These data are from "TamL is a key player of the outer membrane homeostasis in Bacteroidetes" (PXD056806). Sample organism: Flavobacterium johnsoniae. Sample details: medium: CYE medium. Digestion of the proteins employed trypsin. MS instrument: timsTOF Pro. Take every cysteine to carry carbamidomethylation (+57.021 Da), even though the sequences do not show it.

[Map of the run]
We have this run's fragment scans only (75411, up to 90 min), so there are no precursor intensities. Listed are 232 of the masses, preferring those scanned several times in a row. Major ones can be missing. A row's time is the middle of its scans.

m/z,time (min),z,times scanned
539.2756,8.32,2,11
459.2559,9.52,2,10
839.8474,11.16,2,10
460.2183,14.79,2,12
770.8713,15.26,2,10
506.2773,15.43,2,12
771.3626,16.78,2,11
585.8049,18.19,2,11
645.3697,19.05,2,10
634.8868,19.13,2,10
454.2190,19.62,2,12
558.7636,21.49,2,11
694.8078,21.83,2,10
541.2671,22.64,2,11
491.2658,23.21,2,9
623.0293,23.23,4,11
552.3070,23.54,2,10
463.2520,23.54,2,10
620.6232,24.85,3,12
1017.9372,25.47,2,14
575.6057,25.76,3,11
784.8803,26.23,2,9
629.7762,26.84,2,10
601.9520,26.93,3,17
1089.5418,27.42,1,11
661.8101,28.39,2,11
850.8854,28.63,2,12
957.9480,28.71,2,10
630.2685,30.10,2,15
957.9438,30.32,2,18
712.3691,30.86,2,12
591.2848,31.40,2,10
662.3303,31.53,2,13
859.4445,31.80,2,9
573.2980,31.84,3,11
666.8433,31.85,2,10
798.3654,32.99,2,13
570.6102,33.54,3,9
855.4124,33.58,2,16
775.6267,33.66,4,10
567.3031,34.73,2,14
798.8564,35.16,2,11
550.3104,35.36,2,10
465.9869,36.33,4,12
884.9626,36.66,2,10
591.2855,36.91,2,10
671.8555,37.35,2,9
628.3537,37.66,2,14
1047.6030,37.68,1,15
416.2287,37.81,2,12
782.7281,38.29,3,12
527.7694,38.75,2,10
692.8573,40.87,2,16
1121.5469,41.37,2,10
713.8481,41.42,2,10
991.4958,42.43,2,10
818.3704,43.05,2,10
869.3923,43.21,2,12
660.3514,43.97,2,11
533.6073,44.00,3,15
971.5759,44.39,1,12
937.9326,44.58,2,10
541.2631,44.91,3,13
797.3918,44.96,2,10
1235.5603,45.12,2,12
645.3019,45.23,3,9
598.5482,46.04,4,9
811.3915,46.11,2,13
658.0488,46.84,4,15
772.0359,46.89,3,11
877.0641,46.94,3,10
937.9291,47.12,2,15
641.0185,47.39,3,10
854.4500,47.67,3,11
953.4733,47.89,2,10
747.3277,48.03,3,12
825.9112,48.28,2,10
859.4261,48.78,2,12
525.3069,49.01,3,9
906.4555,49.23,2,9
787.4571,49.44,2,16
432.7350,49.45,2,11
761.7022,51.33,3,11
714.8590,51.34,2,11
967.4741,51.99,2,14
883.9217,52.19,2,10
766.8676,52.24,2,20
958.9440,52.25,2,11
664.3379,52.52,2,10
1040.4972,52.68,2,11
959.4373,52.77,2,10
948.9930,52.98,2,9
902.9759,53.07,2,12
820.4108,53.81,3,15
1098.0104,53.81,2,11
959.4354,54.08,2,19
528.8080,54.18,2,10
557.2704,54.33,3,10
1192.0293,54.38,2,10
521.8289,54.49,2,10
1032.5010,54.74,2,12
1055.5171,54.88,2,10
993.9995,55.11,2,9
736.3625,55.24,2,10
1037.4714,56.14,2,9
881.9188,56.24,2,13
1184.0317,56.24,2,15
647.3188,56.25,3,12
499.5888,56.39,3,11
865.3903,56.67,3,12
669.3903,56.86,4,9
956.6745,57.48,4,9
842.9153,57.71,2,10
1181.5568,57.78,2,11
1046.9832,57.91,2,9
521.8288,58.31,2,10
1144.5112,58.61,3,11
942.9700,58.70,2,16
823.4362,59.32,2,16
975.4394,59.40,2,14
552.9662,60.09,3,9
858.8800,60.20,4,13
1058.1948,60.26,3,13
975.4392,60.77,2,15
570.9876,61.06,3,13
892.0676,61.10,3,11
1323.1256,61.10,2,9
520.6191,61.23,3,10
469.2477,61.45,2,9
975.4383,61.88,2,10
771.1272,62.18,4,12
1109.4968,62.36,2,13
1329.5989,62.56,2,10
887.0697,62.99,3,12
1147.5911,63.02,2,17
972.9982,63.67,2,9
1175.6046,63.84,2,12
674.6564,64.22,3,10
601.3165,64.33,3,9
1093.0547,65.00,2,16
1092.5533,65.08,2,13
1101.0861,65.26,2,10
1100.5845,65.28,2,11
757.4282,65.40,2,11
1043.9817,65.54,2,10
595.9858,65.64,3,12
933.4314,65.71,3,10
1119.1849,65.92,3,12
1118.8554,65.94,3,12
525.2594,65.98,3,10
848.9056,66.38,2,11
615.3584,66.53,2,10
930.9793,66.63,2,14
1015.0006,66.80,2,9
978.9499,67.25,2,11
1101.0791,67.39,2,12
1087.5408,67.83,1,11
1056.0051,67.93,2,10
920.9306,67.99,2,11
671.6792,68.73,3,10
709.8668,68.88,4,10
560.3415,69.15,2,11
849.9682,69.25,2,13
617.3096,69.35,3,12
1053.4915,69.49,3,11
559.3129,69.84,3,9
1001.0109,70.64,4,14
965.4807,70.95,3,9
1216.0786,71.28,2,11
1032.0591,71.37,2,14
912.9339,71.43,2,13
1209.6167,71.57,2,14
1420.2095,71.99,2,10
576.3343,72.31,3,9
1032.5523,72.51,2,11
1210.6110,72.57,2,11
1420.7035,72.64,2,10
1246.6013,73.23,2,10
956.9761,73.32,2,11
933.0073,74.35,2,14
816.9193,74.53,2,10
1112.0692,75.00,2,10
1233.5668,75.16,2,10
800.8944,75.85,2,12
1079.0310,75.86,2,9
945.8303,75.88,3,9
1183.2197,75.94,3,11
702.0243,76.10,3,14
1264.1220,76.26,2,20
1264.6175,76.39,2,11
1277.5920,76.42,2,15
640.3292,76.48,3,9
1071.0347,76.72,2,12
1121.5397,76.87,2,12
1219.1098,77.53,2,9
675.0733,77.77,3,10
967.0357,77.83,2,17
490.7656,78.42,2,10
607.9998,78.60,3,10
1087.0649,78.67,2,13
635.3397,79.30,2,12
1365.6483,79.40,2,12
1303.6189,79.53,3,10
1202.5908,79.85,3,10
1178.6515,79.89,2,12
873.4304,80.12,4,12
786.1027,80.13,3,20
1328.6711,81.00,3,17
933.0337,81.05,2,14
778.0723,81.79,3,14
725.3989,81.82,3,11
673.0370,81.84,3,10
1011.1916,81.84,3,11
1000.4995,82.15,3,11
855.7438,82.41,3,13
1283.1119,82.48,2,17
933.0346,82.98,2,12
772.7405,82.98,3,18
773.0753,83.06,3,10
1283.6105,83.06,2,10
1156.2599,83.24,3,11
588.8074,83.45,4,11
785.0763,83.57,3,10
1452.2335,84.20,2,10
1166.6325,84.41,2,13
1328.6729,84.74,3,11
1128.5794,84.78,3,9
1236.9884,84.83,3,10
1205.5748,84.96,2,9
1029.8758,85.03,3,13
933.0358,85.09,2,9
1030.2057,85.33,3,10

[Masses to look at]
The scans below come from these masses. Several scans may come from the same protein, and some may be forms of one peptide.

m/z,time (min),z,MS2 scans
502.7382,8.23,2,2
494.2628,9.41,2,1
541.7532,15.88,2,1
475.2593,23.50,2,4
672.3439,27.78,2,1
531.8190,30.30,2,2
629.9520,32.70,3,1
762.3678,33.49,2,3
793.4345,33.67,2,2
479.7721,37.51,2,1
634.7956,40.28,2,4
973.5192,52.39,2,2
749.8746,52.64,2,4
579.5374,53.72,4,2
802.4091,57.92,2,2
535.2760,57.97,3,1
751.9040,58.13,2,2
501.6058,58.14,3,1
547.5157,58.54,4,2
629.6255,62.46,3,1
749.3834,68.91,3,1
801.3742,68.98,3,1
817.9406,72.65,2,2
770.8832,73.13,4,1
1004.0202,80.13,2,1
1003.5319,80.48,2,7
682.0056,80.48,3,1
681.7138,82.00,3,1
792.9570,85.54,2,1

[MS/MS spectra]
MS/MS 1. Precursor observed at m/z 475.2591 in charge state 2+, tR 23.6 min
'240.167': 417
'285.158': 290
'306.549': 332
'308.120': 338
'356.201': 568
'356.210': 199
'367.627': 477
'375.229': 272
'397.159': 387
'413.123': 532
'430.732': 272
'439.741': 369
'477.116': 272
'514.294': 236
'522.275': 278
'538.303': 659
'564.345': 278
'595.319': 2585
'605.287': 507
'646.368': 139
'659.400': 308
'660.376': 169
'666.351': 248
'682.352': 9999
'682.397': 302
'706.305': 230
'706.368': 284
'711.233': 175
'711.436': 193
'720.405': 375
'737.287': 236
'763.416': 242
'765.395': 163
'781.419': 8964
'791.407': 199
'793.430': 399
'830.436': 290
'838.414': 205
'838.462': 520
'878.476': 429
Annotated peaks: 240.17 (a3), 430.73 (y8-H2O^2+), 439.74 (y8^2+), 538.30 (y4), 595.32 (y5), 682.35 (y6), 763.42 (y7-H2O), 781.42 (y7), 878.48 (y8)
Best candidate: APVSGYISR
Reliability: 99%

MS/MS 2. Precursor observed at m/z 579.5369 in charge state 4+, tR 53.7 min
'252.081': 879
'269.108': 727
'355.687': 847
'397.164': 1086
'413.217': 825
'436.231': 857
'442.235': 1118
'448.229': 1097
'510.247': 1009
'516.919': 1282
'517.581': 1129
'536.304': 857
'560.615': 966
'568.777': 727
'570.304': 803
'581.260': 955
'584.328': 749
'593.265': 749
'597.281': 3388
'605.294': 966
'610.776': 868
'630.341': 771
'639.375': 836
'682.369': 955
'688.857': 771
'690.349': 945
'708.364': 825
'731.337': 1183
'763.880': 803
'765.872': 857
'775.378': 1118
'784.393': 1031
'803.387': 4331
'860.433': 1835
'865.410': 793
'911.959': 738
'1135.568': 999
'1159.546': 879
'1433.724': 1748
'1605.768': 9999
Annotated peaks: 269.11 (b2), 355.69 (b7^2+), 397.16 (b4), 442.24 (y7^2+), 516.92 (y14^3+), 597.28 (b6), 688.86 (y12^2+), 708.36 (y13-H2O^2+), 765.87 (y14-H2O^2+), 784.39 (y6), 803.39 (y15^2+), 865.41 (b18-NH3^2+), 1135.57 (y9), 1433.72 (y13), 1605.77 (y15)
Best candidate: MHGAVTLGDGGALHDVTNMYKK
Reliability: 90%

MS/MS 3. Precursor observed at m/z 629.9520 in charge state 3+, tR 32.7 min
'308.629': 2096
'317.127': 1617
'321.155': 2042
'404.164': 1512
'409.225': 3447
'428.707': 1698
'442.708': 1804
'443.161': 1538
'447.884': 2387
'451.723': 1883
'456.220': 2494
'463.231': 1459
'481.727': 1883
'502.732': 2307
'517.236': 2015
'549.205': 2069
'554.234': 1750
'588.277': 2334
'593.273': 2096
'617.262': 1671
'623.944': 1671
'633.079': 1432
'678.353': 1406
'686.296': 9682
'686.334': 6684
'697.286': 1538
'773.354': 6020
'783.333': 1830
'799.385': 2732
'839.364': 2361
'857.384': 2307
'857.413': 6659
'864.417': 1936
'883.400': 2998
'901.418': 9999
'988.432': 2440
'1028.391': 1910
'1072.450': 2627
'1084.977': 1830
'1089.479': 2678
Annotated peaks: 321.16 (y2-NH3), 404.16 (b3), 409.23 (y3), 428.71 (b8^2+), 442.71 (y7-NH3^2+), 593.27 (y10-NH3^2+), 623.94 (parent-H2O^3+), 686.30 (b6), 686.33 (y5), 773.35 (y6), 799.39 (b7), 839.36 (b8-NH3), 857.38 (b15^2+), 883.40 (y7-H2O), 901.42 (y7), 1072.45 (y9-NH3), 1089.48 (y9)
Best candidate: KDCPNAIGMQSNYAYR
Reliability: 99%

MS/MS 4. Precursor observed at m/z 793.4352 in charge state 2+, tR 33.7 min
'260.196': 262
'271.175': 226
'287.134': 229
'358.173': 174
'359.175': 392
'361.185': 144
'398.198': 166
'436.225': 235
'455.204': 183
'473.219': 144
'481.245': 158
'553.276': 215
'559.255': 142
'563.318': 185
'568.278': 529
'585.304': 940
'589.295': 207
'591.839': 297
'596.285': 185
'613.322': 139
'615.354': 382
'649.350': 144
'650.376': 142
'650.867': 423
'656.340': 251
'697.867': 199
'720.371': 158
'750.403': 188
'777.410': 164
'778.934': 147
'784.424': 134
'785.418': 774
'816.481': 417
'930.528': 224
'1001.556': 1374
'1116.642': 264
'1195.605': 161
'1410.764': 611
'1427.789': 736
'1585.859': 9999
Annotated peaks: 287.13 (b3), 358.17 (b4), 568.28 (b6-NH3), 585.30 (b6), 650.38 (y12^2+), 656.34 (b7), 720.37 (b14^2+), 784.42 (parent-H2O^2+), 816.48 (y7), 930.53 (y8), 1001.56 (y9), 1410.76 (y13-NH3), 1427.79 (y13), 1585.86 (parent)
Best candidate: SAQANLANAKLEVEK
Reliability: 99%

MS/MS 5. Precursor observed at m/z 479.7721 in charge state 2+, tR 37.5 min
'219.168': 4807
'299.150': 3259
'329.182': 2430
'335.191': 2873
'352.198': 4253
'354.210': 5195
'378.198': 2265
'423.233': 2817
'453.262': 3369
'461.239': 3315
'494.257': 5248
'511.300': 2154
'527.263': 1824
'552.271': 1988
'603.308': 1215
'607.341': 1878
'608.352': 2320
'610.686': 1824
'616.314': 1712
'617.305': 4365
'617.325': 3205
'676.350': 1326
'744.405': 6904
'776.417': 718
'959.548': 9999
Annotated peaks: 329.18 (y3-H2O), 352.20 (b3), 461.24 (int. LFEA), 494.26 (y4), 511.30 (int. IHLF), 527.26 (int. HLFE), 607.34 (y5), 744.41 (y6)
Best candidate: TIHLFEAK
Reliability: 90%

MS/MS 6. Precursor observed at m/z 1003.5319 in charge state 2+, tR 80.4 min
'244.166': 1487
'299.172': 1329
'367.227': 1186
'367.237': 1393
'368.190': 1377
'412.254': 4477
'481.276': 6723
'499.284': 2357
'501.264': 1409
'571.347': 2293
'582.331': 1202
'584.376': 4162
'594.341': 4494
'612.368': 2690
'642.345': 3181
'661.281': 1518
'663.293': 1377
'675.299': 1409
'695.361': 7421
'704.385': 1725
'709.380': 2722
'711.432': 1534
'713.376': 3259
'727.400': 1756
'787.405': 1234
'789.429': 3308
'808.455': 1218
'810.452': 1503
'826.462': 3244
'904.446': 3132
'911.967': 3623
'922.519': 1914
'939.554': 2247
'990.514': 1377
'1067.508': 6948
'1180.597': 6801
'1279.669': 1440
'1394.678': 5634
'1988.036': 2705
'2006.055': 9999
Annotated peaks: 244.17 (y2), 299.17 (int. ALN), 412.25 (b4), 481.28 (b5-H2O), 499.28 (b5), 571.35 (y5), 584.38 (a6), 612.37 (b6), 709.38 (b7-H2O), 727.40 (b7), 789.43 (y7), 808.46 (b8-H2O), 826.46 (b8), 904.45 (y8), 922.52 (b9-NH3), 939.55 (b9), 1067.51 (y9), 1180.60 (y10), 1279.67 (y11), 1394.68 (y12), 2006.06 (parent)
Best candidate: IALNSIDVLYDSMEVVPK
Reliability: 99%

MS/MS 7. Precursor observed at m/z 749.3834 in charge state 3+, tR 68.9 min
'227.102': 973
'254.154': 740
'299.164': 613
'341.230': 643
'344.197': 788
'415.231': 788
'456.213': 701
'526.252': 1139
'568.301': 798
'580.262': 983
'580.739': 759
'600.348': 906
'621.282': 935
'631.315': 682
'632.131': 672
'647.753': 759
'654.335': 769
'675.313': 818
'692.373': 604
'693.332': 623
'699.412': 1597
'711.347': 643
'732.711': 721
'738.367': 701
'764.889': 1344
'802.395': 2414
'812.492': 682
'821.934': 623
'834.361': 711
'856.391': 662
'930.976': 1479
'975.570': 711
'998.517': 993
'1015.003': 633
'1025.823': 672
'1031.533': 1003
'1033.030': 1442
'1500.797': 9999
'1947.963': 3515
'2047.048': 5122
Annotated peaks: 621.28 (y5-NH3), 930.98 (y16^2+), 1015.00 (y18-H2O^2+), 1947.96 (y17), 2047.05 (y18)
Best candidate: AQVSGYLEAIYVKEGDYVNK
Reliability: 60%

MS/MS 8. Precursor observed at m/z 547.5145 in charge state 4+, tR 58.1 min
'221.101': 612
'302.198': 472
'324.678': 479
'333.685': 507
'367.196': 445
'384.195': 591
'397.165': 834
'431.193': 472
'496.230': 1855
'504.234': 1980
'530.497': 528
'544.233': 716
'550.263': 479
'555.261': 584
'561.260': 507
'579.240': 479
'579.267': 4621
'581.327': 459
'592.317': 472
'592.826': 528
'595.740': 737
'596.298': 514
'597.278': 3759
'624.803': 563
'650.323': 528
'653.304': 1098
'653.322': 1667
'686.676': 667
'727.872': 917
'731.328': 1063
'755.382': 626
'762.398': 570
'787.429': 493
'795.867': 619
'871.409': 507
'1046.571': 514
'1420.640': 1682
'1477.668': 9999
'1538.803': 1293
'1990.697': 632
Relative to scan 2, the neutral mass is about 128.09 Da lighter. The peaks in common include scan 2's b4 and b6. Moved by the same mass, divided by the ion's charge: scan 2's y12^2+ to 624.80 (y11^2+ here), y15 to 1477.67 (y14 here).
Annotated peaks: 384.20 (b8^2+), 397.17 (b4), 496.23 (b5), 504.23 (y8^2+), 555.26 (y4), 579.27 (b6-H2O), 596.30 (y10^2+), 597.28 (b6), 624.80 (y11^2+), 650.32 (b14-H2O^2+), 653.32 (y12^2+), 755.38 (y6), 795.87 (y15^2+), 1420.64 (y13), 1477.67 (y14)
Best candidate: MHGAVTLGDGGALHDVTNMYK
Reliability: 99%

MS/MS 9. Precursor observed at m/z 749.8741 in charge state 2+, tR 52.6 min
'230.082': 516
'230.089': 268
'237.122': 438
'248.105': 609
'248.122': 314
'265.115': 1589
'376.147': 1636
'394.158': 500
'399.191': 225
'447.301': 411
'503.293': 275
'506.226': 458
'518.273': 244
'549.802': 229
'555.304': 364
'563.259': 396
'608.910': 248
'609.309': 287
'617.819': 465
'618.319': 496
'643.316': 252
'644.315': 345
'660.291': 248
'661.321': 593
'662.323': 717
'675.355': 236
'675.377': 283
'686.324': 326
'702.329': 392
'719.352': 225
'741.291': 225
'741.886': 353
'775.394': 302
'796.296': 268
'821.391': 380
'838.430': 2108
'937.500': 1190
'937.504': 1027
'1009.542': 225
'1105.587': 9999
Annotated peaks: 237.12 (a2), 265.12 (b2), 376.15 (b3-H2O), 394.16 (b3), 506.23 (int. YNDI), 609.31 (y11-NH3^2+), 617.82 (y11^2+), 618.32 (y11^2+ isotope), 643.32 (b6-H2O), 661.32 (b6), 675.38 (y6), 821.39 (y7-NH3), 838.43 (y7), 937.50 (y8), 1105.59 (y10)
Best candidate: YTEPAVYNDIVSK
Reliability: 90%

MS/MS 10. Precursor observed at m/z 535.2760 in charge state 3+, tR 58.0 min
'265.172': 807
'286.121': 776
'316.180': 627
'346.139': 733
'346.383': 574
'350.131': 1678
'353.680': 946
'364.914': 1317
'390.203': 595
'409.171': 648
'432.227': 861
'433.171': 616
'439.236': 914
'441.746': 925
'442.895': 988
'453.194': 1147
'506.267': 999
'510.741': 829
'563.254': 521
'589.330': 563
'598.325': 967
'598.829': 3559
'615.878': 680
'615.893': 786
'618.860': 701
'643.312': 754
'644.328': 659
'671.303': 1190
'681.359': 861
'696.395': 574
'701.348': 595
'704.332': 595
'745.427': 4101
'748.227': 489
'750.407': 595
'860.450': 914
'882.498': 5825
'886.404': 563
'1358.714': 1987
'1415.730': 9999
Annotated peaks: 286.12 (int. MGP), 350.13 (int. GYE), 409.17 (b4), 432.23 (y4), 441.75 (y8^2+), 506.27 (y14^3+), 589.33 (y11-H2O^2+), 598.33 (y11^2+), 643.31 (b12-H2O^2+), 704.33 (b7-H2O), 745.43 (y7), 1358.71 (y12), 1415.73 (y13)
Best candidate: STGYEALHITVMGPK
Reliability: 90%

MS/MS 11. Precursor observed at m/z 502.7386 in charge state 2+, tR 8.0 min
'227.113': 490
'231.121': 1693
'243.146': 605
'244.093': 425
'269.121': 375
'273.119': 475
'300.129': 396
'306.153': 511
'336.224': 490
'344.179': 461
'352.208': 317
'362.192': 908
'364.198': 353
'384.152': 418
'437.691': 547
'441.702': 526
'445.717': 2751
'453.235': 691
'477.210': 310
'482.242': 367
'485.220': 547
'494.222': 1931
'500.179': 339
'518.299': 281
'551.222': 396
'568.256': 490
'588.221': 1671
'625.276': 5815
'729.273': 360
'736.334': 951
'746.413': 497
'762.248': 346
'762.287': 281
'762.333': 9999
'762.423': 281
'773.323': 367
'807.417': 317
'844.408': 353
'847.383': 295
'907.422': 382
Annotated peaks: 243.15 (b2), 273.12 (y2-NH3), 352.21 (a3), 362.19 (b3-H2O), 445.72 (y7^2+), 494.22 (parent-NH3^2+), 551.22 (y4-NH3), 568.26 (y4), 625.28 (y5), 762.33 (y6)
Best candidate: NKHGFMDR
Reliability: 99%

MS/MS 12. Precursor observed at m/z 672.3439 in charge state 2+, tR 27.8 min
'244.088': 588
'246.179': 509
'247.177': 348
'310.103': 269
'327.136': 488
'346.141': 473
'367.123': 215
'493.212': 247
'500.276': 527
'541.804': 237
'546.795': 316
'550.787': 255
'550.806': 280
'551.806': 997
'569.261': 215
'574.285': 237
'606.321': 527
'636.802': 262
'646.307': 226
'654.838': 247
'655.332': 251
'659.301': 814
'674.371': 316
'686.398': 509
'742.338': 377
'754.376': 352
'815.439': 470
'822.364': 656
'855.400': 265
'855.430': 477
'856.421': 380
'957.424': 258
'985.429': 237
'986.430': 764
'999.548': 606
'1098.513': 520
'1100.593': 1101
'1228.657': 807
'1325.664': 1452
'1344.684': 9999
Annotated peaks: 246.18 (y2), 327.14 (b3-H2O), 493.21 (b8^2+), 500.28 (y8^2+), 541.80 (y9-H2O^2+), 550.81 (y9^2+), 569.26 (int. EYYI), 606.32 (y10-NH3^2+), 659.30 (b6), 822.36 (b7), 957.42 (a8), 985.43 (b8), 999.55 (y8), 1098.51 (b9), 1100.59 (y9), 1228.66 (y10)
Best candidate: DQTGKEYYIVK
Reliability: 99%

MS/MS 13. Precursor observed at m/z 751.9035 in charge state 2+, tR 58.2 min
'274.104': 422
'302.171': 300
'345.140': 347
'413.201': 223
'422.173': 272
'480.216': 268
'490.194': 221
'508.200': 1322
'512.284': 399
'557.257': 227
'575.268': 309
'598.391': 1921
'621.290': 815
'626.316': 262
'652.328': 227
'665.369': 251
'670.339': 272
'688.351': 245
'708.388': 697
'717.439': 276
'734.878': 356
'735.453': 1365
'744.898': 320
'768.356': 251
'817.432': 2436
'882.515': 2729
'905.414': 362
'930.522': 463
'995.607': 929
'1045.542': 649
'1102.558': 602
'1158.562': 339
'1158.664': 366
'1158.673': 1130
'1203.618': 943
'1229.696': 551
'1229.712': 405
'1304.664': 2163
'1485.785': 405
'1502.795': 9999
Annotated peaks: 274.10 (b3), 345.14 (b4), 490.19 (b5-H2O), 508.20 (b5), 598.39 (y6), 621.29 (b6), 708.39 (y13^2+), 735.45 (y7), 768.36 (b7), 882.52 (y8), 905.41 (b8), 995.61 (y9), 1158.66 (y10), 1229.70 (y11), 1502.80 (parent)
Best candidate: SGEAYIFHPIAVAK
Reliability: 99%

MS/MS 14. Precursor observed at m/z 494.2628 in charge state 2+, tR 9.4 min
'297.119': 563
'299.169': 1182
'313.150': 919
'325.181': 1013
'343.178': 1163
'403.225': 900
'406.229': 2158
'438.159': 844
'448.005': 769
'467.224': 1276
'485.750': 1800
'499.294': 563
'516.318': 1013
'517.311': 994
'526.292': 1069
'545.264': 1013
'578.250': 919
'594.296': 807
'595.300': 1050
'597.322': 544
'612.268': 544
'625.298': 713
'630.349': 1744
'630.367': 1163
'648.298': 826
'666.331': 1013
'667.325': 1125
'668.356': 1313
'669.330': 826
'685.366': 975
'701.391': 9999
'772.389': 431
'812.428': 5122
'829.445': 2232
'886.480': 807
Annotated peaks: 299.17 (int. ANL), 403.23 (y4), 485.75 (parent-NH3^2+), 499.29 (y5-NH3), 516.32 (y5), 630.35 (y6), 701.39 (y7), 812.43 (y8-NH3), 829.45 (y8)
Best candidate: SAQANLANAK
Reliability: 99%

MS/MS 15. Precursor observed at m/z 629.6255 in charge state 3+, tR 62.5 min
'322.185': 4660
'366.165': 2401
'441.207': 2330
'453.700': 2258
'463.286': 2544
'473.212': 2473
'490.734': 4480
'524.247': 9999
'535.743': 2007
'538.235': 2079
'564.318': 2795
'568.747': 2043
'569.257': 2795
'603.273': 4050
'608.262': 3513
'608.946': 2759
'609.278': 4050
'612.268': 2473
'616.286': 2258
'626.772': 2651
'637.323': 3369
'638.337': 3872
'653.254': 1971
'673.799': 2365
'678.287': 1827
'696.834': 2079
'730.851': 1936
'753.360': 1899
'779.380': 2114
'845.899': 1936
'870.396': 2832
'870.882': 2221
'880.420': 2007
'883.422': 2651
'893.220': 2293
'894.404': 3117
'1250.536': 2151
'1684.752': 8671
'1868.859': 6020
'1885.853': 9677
Annotated peaks: 322.19 (y2), 524.25 (y4), 568.75 (b9^2+), 637.32 (y5), 673.80 (b11-NH3^2+), 696.83 (y11^2+), 880.42 (y7), 1250.54 (b10), 1684.75 (y13)
Best candidate: TTEYFHEVENISDFR
Reliability: 99%

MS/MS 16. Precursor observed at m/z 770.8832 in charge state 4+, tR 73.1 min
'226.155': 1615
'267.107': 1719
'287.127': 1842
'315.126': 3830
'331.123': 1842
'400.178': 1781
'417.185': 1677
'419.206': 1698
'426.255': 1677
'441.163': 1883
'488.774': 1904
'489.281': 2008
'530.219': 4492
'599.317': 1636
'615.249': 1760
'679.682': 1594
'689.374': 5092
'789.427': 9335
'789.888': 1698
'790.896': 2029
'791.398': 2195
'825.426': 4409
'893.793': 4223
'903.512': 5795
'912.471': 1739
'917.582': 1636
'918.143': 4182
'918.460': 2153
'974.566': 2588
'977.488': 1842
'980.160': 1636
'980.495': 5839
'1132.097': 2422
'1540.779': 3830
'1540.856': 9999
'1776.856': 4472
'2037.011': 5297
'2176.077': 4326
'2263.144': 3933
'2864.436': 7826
Annotated peaks: 331.12 (b4), 400.18 (int. QAEA), 530.22 (b7), 679.68 (y18^3+), 689.37 (y6), 893.79 (y25^3+), 903.51 (y8), 974.57 (y9), 2037.01 (y18)
Best candidate: SGADAGAFAAPKPEVDFFQAEAITGEVEKK
Reliability: 60%

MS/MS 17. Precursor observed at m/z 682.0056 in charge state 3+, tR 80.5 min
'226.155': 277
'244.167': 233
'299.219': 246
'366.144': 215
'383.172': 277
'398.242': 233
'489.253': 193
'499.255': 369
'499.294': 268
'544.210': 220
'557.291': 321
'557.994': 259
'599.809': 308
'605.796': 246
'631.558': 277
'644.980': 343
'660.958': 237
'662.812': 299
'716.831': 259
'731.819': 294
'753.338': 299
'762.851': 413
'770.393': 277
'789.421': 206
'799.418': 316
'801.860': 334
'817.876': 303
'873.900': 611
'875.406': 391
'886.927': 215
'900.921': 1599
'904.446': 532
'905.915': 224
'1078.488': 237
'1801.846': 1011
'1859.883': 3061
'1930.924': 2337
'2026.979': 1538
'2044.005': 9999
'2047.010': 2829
Annotated peaks: 226.16 (y2-H2O), 244.17 (y2), 499.29 (b5), 716.83 (y12^2+), 789.42 (y7), 873.90 (y15^2+), 904.45 (y8), 1859.88 (y16), 1930.92 (y17), 2044.01 (parent)
Best candidate: IALNSIDVLYDSMEVVPK, carrying a calcium ion in place of two protons (+37.947 Da) at an undetermined site
Reliability: 40%

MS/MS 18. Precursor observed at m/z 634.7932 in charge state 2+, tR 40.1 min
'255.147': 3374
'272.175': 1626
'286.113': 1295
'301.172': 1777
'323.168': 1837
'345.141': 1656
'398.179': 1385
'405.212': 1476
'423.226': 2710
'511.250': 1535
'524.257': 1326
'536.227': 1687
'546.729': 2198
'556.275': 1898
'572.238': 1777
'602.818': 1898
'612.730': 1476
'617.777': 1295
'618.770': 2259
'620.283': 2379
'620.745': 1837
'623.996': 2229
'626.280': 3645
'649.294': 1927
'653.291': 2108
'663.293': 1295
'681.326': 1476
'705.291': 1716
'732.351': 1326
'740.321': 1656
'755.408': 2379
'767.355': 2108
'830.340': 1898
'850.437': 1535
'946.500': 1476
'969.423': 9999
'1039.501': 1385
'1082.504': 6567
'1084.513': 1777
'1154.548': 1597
Annotated peaks: 272.18 (a2), 345.14 (int. SQE), 405.21 (y3-H2O), 423.23 (y3), 626.28 (parent-NH3^2+), 663.29 (y5-NH3), 767.36 (y6), 969.42 (y8), 1082.50 (y9)
Best candidate: WIDSSQEEFK
Reliability: 90%

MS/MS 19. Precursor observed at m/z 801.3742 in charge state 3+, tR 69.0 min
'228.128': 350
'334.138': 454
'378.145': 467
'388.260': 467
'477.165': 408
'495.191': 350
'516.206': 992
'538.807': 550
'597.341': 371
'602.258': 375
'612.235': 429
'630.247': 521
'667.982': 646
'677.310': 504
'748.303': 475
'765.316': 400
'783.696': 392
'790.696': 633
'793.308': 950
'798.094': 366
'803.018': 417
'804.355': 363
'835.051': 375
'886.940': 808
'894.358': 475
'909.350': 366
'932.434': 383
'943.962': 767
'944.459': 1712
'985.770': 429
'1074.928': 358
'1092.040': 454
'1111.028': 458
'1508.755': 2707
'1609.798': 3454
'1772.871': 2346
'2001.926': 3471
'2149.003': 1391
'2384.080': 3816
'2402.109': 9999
Annotated peaks: 334.14 (int. AFD), 388.26 (y4), 516.21 (b5), 538.81 (y10^2+), 602.26 (a6), 612.24 (b6-H2O), 630.25 (b6), 765.32 (a7), 793.31 (b7), 886.94 (y16^2+), 894.36 (b8), 943.96 (y17^2+), 944.46 (y17^2+ isotope), 1508.76 (y14), 1609.80 (y15), 1772.87 (y16), 2001.93 (y18), 2149.00 (y19), 2402.11 (parent)
Best candidate: (-17.03)-QAAFDNYTTTDDHGMHIIGLAK
Reliability: 90%

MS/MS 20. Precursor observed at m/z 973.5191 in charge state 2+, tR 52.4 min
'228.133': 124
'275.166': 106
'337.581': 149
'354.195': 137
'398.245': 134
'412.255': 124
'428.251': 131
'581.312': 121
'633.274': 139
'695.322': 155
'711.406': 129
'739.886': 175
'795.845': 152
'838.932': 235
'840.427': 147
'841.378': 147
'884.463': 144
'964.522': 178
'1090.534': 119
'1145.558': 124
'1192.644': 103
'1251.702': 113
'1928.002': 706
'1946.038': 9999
Annotated peaks: 275.17 (y2), 398.25 (b5), 838.93 (y15^2+), 964.52 (parent-H2O^2+), 1192.64 (y10), 1251.70 (b12), 1946.04 (parent)
Best candidate: VGIGAIENQQLKDYAAQK
Reliability: 90%

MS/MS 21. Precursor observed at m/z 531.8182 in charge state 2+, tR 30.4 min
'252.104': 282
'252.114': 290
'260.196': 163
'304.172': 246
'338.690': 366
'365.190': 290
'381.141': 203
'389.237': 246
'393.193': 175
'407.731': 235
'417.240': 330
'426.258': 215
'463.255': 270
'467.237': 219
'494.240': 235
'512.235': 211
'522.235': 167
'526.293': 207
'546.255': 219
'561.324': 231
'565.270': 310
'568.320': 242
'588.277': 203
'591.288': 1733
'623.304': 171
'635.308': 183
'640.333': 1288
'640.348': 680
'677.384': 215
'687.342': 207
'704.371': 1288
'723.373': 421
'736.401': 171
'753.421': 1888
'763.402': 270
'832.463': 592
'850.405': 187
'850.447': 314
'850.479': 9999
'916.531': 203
Annotated peaks: 260.20 (y2), 365.19 (int. LNH), 389.24 (y3), 526.29 (y4), 591.29 (int. PLNHE), 623.30 (y5-NH3), 640.35 (y5), 704.37 (int. PLNHEL), 736.40 (y6-NH3), 753.42 (y6), 832.46 (y7-H2O), 850.48 (y7), 916.53 (b8)
Best candidate: LVPLNHELK
Reliability: 99%

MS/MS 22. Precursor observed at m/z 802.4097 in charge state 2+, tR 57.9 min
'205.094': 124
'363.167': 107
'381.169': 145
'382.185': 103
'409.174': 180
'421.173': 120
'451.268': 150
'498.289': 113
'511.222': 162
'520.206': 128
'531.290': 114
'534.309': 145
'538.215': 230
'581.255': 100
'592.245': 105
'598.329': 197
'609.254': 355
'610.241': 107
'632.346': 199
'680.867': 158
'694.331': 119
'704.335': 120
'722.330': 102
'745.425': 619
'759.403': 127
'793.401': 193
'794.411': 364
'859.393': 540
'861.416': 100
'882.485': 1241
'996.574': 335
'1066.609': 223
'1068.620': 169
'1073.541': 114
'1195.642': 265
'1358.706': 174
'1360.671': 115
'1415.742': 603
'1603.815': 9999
Same neutral mass as scan 10, in a different charge state and at about the same time. The peaks in common include that scan's b4, y7, y11^2+, y12 and y13.
Annotated peaks: 409.17 (b4), 421.17 (int. GYEA), 451.27 (int. HITV), 498.29 (y9^2+), 520.21 (b5-H2O), 531.29 (y5), 538.22 (b5), 581.26 (a6), 598.33 (y11^2+), 609.25 (b6), 632.35 (y6), 704.34 (b7-H2O), 722.33 (b7), 745.43 (y7), 793.40 (parent-H2O^2+), 859.39 (b8), 882.49 (y8), 1066.61 (y10), 1073.54 (b10), 1195.64 (y11), 1358.71 (y12), 1360.67 (b13), 1415.74 (y13), 1603.82 (parent)
Best candidate: STGYEALHITVMGPK
Reliability: 99%

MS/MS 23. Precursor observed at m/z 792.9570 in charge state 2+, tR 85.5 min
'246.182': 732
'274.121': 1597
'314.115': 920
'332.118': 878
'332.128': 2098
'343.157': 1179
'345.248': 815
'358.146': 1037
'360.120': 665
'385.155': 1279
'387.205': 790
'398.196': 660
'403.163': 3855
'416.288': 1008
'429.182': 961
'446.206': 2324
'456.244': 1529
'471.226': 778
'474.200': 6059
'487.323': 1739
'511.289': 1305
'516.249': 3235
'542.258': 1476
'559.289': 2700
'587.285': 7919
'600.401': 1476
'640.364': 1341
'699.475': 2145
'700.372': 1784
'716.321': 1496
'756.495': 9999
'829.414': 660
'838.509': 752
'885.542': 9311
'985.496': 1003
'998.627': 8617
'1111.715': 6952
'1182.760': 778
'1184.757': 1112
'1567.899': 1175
Annotated peaks: 246.18 (y2), 274.12 (int. MAA), 314.12 (b3-H2O), 332.13 (b3), 345.25 (y3), 385.16 (b4-H2O), 387.21 (int. MAAL), 403.16 (b4), 416.29 (y4), 446.21 (a5), 474.20 (b5), 487.32 (y5), 559.29 (a6), 587.29 (b6), 600.40 (y6), 699.48 (y7), 700.37 (b7), 756.50 (y8), 829.41 (b8), 885.54 (y9), 985.50 (b10), 998.63 (y10), 1111.72 (y11), 1182.76 (y12)
Best candidate: AEMAALIEGVLAAVVK
Reliability: 99%

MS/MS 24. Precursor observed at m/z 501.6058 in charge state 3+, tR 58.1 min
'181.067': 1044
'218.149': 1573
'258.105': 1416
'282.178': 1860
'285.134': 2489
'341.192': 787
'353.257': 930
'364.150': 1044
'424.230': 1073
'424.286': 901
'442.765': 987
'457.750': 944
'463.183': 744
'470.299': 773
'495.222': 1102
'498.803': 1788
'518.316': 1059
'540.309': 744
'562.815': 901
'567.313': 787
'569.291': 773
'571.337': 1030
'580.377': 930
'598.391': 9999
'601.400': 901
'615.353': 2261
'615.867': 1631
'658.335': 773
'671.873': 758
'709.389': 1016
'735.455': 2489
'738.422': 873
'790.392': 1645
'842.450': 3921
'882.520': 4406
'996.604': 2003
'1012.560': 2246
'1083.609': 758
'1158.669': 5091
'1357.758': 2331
The same neutral mass as scan 13, in a different charge state and at about the same time. The peaks in common include scan 13's y6, y7, y8 and y10.
Annotated peaks: 218.15 (y2), 364.15 (int. EAY), 598.39 (y6), 615.35 (y11^2+), 735.46 (y7), 882.52 (y8), 1158.67 (y10)
Best candidate: SGEAYIFHPIAVAK
Reliability: 90%

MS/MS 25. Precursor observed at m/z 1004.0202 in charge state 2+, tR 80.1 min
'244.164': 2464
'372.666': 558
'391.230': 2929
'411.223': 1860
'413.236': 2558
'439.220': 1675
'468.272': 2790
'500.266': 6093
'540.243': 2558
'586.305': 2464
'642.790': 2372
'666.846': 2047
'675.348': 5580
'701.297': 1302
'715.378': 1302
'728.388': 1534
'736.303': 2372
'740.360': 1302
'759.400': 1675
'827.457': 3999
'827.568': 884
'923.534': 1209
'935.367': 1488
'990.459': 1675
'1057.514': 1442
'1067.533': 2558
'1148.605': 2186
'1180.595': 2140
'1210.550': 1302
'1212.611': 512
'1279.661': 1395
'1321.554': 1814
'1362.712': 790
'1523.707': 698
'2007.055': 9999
Compared with scan 6, this peptide measures about 0.98 Da heavier. Shared peaks include scan 6's y2, y10 and y11. Moved by the same mass: that scan's b4 to 413.24, b5 to 500.27, b7 to 728.39, b8 to 827.46.
Annotated peaks: 244.16 (y2), 413.24 (b4), 500.27 (b5), 728.39 (b7), 827.46 (b8), 1180.60 (y10), 1279.66 (y11)
Best candidate: IALN(+0.98)SIDVLYDSMEVVPK
Reliability: 65%

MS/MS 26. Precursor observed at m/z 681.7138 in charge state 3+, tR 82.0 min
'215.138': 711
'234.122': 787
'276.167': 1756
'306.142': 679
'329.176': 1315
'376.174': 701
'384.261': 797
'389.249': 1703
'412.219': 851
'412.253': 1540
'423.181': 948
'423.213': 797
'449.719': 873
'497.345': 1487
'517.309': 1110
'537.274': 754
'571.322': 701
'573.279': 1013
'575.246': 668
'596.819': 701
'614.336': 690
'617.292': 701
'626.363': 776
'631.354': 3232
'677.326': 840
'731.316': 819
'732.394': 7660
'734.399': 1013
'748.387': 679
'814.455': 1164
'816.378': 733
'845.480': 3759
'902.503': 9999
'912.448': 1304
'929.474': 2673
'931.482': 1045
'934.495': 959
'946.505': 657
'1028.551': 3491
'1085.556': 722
Annotated peaks: 215.14 (int. IT), 276.17 (y2), 384.26 (a4), 389.25 (y3), 412.25 (b4), 517.31 (y4), 631.35 (y5), 732.39 (y6), 814.46 (b8), 845.48 (y7), 902.50 (y8), 912.45 (b9-NH3), 929.47 (b9), 1028.55 (b10)
Best candidate: AIINITGMDVLGLTNQLTR
Reliability: 99%

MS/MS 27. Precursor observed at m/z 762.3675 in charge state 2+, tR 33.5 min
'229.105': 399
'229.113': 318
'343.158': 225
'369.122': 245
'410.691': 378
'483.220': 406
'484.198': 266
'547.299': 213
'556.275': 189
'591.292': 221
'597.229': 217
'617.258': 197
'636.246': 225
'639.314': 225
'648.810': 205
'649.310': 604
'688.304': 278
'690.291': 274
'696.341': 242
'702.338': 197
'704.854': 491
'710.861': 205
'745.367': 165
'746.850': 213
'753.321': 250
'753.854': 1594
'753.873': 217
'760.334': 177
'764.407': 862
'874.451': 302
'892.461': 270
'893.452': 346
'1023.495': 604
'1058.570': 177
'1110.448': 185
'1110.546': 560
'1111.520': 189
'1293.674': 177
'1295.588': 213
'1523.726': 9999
Annotated peaks: 343.16 (b3), 483.22 (b5-H2O), 484.20 (b5-NH3), 547.30 (y4-NH3), 591.29 (y10^2+), 639.31 (y11-H2O^2+), 696.34 (y12-NH3^2+), 704.85 (y12^2+), 753.85 (parent-NH3^2+), 760.33 (b7), 764.41 (y6), 874.45 (y7-H2O), 892.46 (y7), 1023.50 (y8), 1110.55 (y9), 1523.73 (parent)
Best candidate: DLNASMQAENFRK
Reliability: 99%

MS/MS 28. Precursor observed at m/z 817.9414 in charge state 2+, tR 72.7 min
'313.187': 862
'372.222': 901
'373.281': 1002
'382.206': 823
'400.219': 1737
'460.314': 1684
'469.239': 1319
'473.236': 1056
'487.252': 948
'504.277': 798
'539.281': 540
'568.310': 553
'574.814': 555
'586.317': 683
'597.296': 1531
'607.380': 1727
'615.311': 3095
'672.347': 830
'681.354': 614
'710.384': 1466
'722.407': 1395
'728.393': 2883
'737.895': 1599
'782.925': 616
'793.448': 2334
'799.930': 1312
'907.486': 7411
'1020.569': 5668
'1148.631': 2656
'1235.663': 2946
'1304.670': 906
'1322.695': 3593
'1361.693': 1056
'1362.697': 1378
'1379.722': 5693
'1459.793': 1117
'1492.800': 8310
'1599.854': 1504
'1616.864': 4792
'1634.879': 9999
Annotated peaks: 313.19 (b4), 372.22 (a5), 373.28 (y3), 382.21 (b5-H2O), 400.22 (b5), 460.31 (y4), 469.24 (b6-H2O), 487.25 (b6), 574.81 (y10^2+), 597.30 (b7-H2O), 607.38 (y5), 615.31 (b7), 681.35 (y13-H2O^2+), 710.38 (b8-H2O), 722.41 (y6), 728.39 (b8), 737.90 (y14-H2O^2+), 793.45 (y7), 907.49 (y8), 1020.57 (y9), 1148.63 (y10), 1235.66 (y11), 1322.70 (y12), 1361.69 (y13-H2O), 1362.70 (y13-NH3), 1379.72 (y13), 1492.80 (y14), 1634.88 (parent)
Best candidate: AALGSSQLNADFSLIK
Reliability: 99%

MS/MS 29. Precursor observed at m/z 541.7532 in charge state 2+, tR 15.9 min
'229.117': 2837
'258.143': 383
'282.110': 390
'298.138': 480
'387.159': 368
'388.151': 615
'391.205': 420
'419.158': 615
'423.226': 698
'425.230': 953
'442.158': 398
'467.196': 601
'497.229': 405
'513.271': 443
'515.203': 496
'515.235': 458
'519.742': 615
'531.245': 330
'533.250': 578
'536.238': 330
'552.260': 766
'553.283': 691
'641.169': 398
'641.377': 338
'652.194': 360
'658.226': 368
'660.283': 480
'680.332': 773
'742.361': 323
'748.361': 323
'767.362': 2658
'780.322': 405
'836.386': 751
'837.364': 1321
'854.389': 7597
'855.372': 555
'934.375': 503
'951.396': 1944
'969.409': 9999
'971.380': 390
Compared with scan 18, the neutral mass is about 186.08 Da lighter. Shared peaks include scan 18's y3, y6 and y8.
Annotated peaks: 229.12 (b2), 298.14 (b3-H2O), 423.23 (y3), 531.25 (b5), 533.25 (parent-NH3^2+), 552.26 (y4), 660.28 (b6), 680.33 (y5), 767.36 (y6), 836.39 (y7-H2O), 837.36 (y7-NH3), 854.39 (y7), 951.40 (y8-H2O), 969.41 (y8)
Best candidate: IDSSQEEFK
Reliability: 99%

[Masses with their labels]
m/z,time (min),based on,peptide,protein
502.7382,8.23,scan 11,NKHGFMDR,rpmH
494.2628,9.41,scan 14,SAQANLANAK,"Efflux transporter, RND family, MFP subunit (A5FEW7)"
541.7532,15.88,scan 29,IDSSQEEFK,GTP pyrophosphokinase (A0A1M5PTW2)
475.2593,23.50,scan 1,APVSGYISR,"Efflux transporter, RND family, MFP subunit (A5FEW7)"
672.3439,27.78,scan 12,DQTGKEYYIVK,Aminopeptidase (A0A1M6Q3V5)
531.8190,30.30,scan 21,LVPLNHELK,GTP pyrophosphokinase (A0A1M5PTW2)
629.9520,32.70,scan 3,KDCPNAIGMQSNYAYR,GTP pyrophosphokinase (A0A1M5PTW2)
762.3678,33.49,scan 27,DLNASMQAENFRK,GTP pyrophosphokinase (A0A1M5PTW2)
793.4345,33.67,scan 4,SAQANLANAKLEVEK,"Efflux transporter, RND family, MFP subunit (A5FEW7)"
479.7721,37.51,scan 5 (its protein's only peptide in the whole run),TIHLFEAK,Uncharacterized protein (A0A1M5IT73) (rests on one peptide)
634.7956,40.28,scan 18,WIDSSQEEFK,GTP pyrophosphokinase (A0A1M5PTW2)
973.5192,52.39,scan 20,VGIGAIENQQLKDYAAQK,GTP pyrophosphokinase (A0A1M5PTW2)
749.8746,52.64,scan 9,YTEPAVYNDIVSK,GTP pyrophosphokinase (A0A1M5PTW2)
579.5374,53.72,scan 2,MHGAVTLGDGGALHDVTNMYKK,Aminopeptidase (A0A1M6Q3V5)
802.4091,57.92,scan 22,STGYEALHITVMGPK,GTP pyrophosphokinase (A0A1M5PTW2)
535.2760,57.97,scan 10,STGYEALHITVMGPK,GTP pyrophosphokinase (A0A1M5PTW2)
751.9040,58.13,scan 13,SGEAYIFHPIAVAK,GTP pyrophosphokinase (A0A1M5PTW2)
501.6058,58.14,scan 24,SGEAYIFHPIAVAK,GTP pyrophosphokinase (A0A1M5PTW2)
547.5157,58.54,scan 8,MHGAVTLGDGGALHDVTNMYK,Aminopeptidase (A0A1M6Q3V5)
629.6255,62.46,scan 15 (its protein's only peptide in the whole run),TTEYFHEVENISDFR,WbqC-like protein family protein (A0A1M5KS47) (rests on one peptide)
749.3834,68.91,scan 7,AQVSGYLEAIYVKEGDYVNK (uncertain),"Efflux transporter, RND family, MFP subunit (A5FEW7), if the peptide is right"
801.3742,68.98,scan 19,(-17.03)-QAAFDNYTTTDDHGMHIIGLAK,Aminopeptidase (A0A1M6Q3V5)
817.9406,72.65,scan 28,AALGSSQLNADFSLIK,"Efflux transporter, RND family, MFP subunit (A5FEW7)"
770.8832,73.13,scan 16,SGADAGAFAAPKPEVDFFQAEAITGEVEKK (uncertain),"Efflux transporter, RND family, MFP subunit (A5FEW7), if the peptide is right"
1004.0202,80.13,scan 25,IALN(+0.98)SIDVLYDSMEVVPK (uncertain),"Efflux transporter, RND family, MFP subunit (A5FEW7), if the peptide is right"
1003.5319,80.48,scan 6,IALNSIDVLYDSMEVVPK,"Efflux transporter, RND family, MFP subunit (A5FEW7)"
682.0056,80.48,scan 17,"IALNSIDVLYDSMEVVPK, carrying a calcium ion in place of two protons (+37.947 Da) at an undetermined site (only a guess)","Efflux transporter, RND family, MFP subunit (A5FEW7), if the peptide is right"
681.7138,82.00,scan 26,AIINITGMDVLGLTNQLTR,GTP pyrophosphokinase (A0A1M5PTW2)
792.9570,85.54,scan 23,AEMAALIEGVLAAVVK,Aminopeptidase (A0A1M6Q3V5)

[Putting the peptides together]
- Scans 1, 4, 6, 14 and 28: 5 peptides of Efflux transporter, RND family, MFP subunit (Fjoh_3228, A5FEW7). These scans cover residues 118-132, 166-190 and 353-370 of its 378 residues. Scans 7, 16, 17 and 25 may belong here too.
- Scans 2, 8, 12, 19 and 23: 5 peptides of Aminopeptidase (SAMN05444388_101787, A0A1M6Q3V5). These scans cover residues 109-130, 152-167 and 322-354 of its 398 residues.
- Scans 3, 9, 10, 13, 18, 20, 21, 22, 24, 26, 27 and 29: 10 peptides of GTP pyrophosphokinase (SAMN05444388_10639, A0A1M5PTW2). These scans cover residues 54-67, 123-135, 203-215, 319-333, 446-454, 540-557, 633-648 and 654-682 of its 740 residues.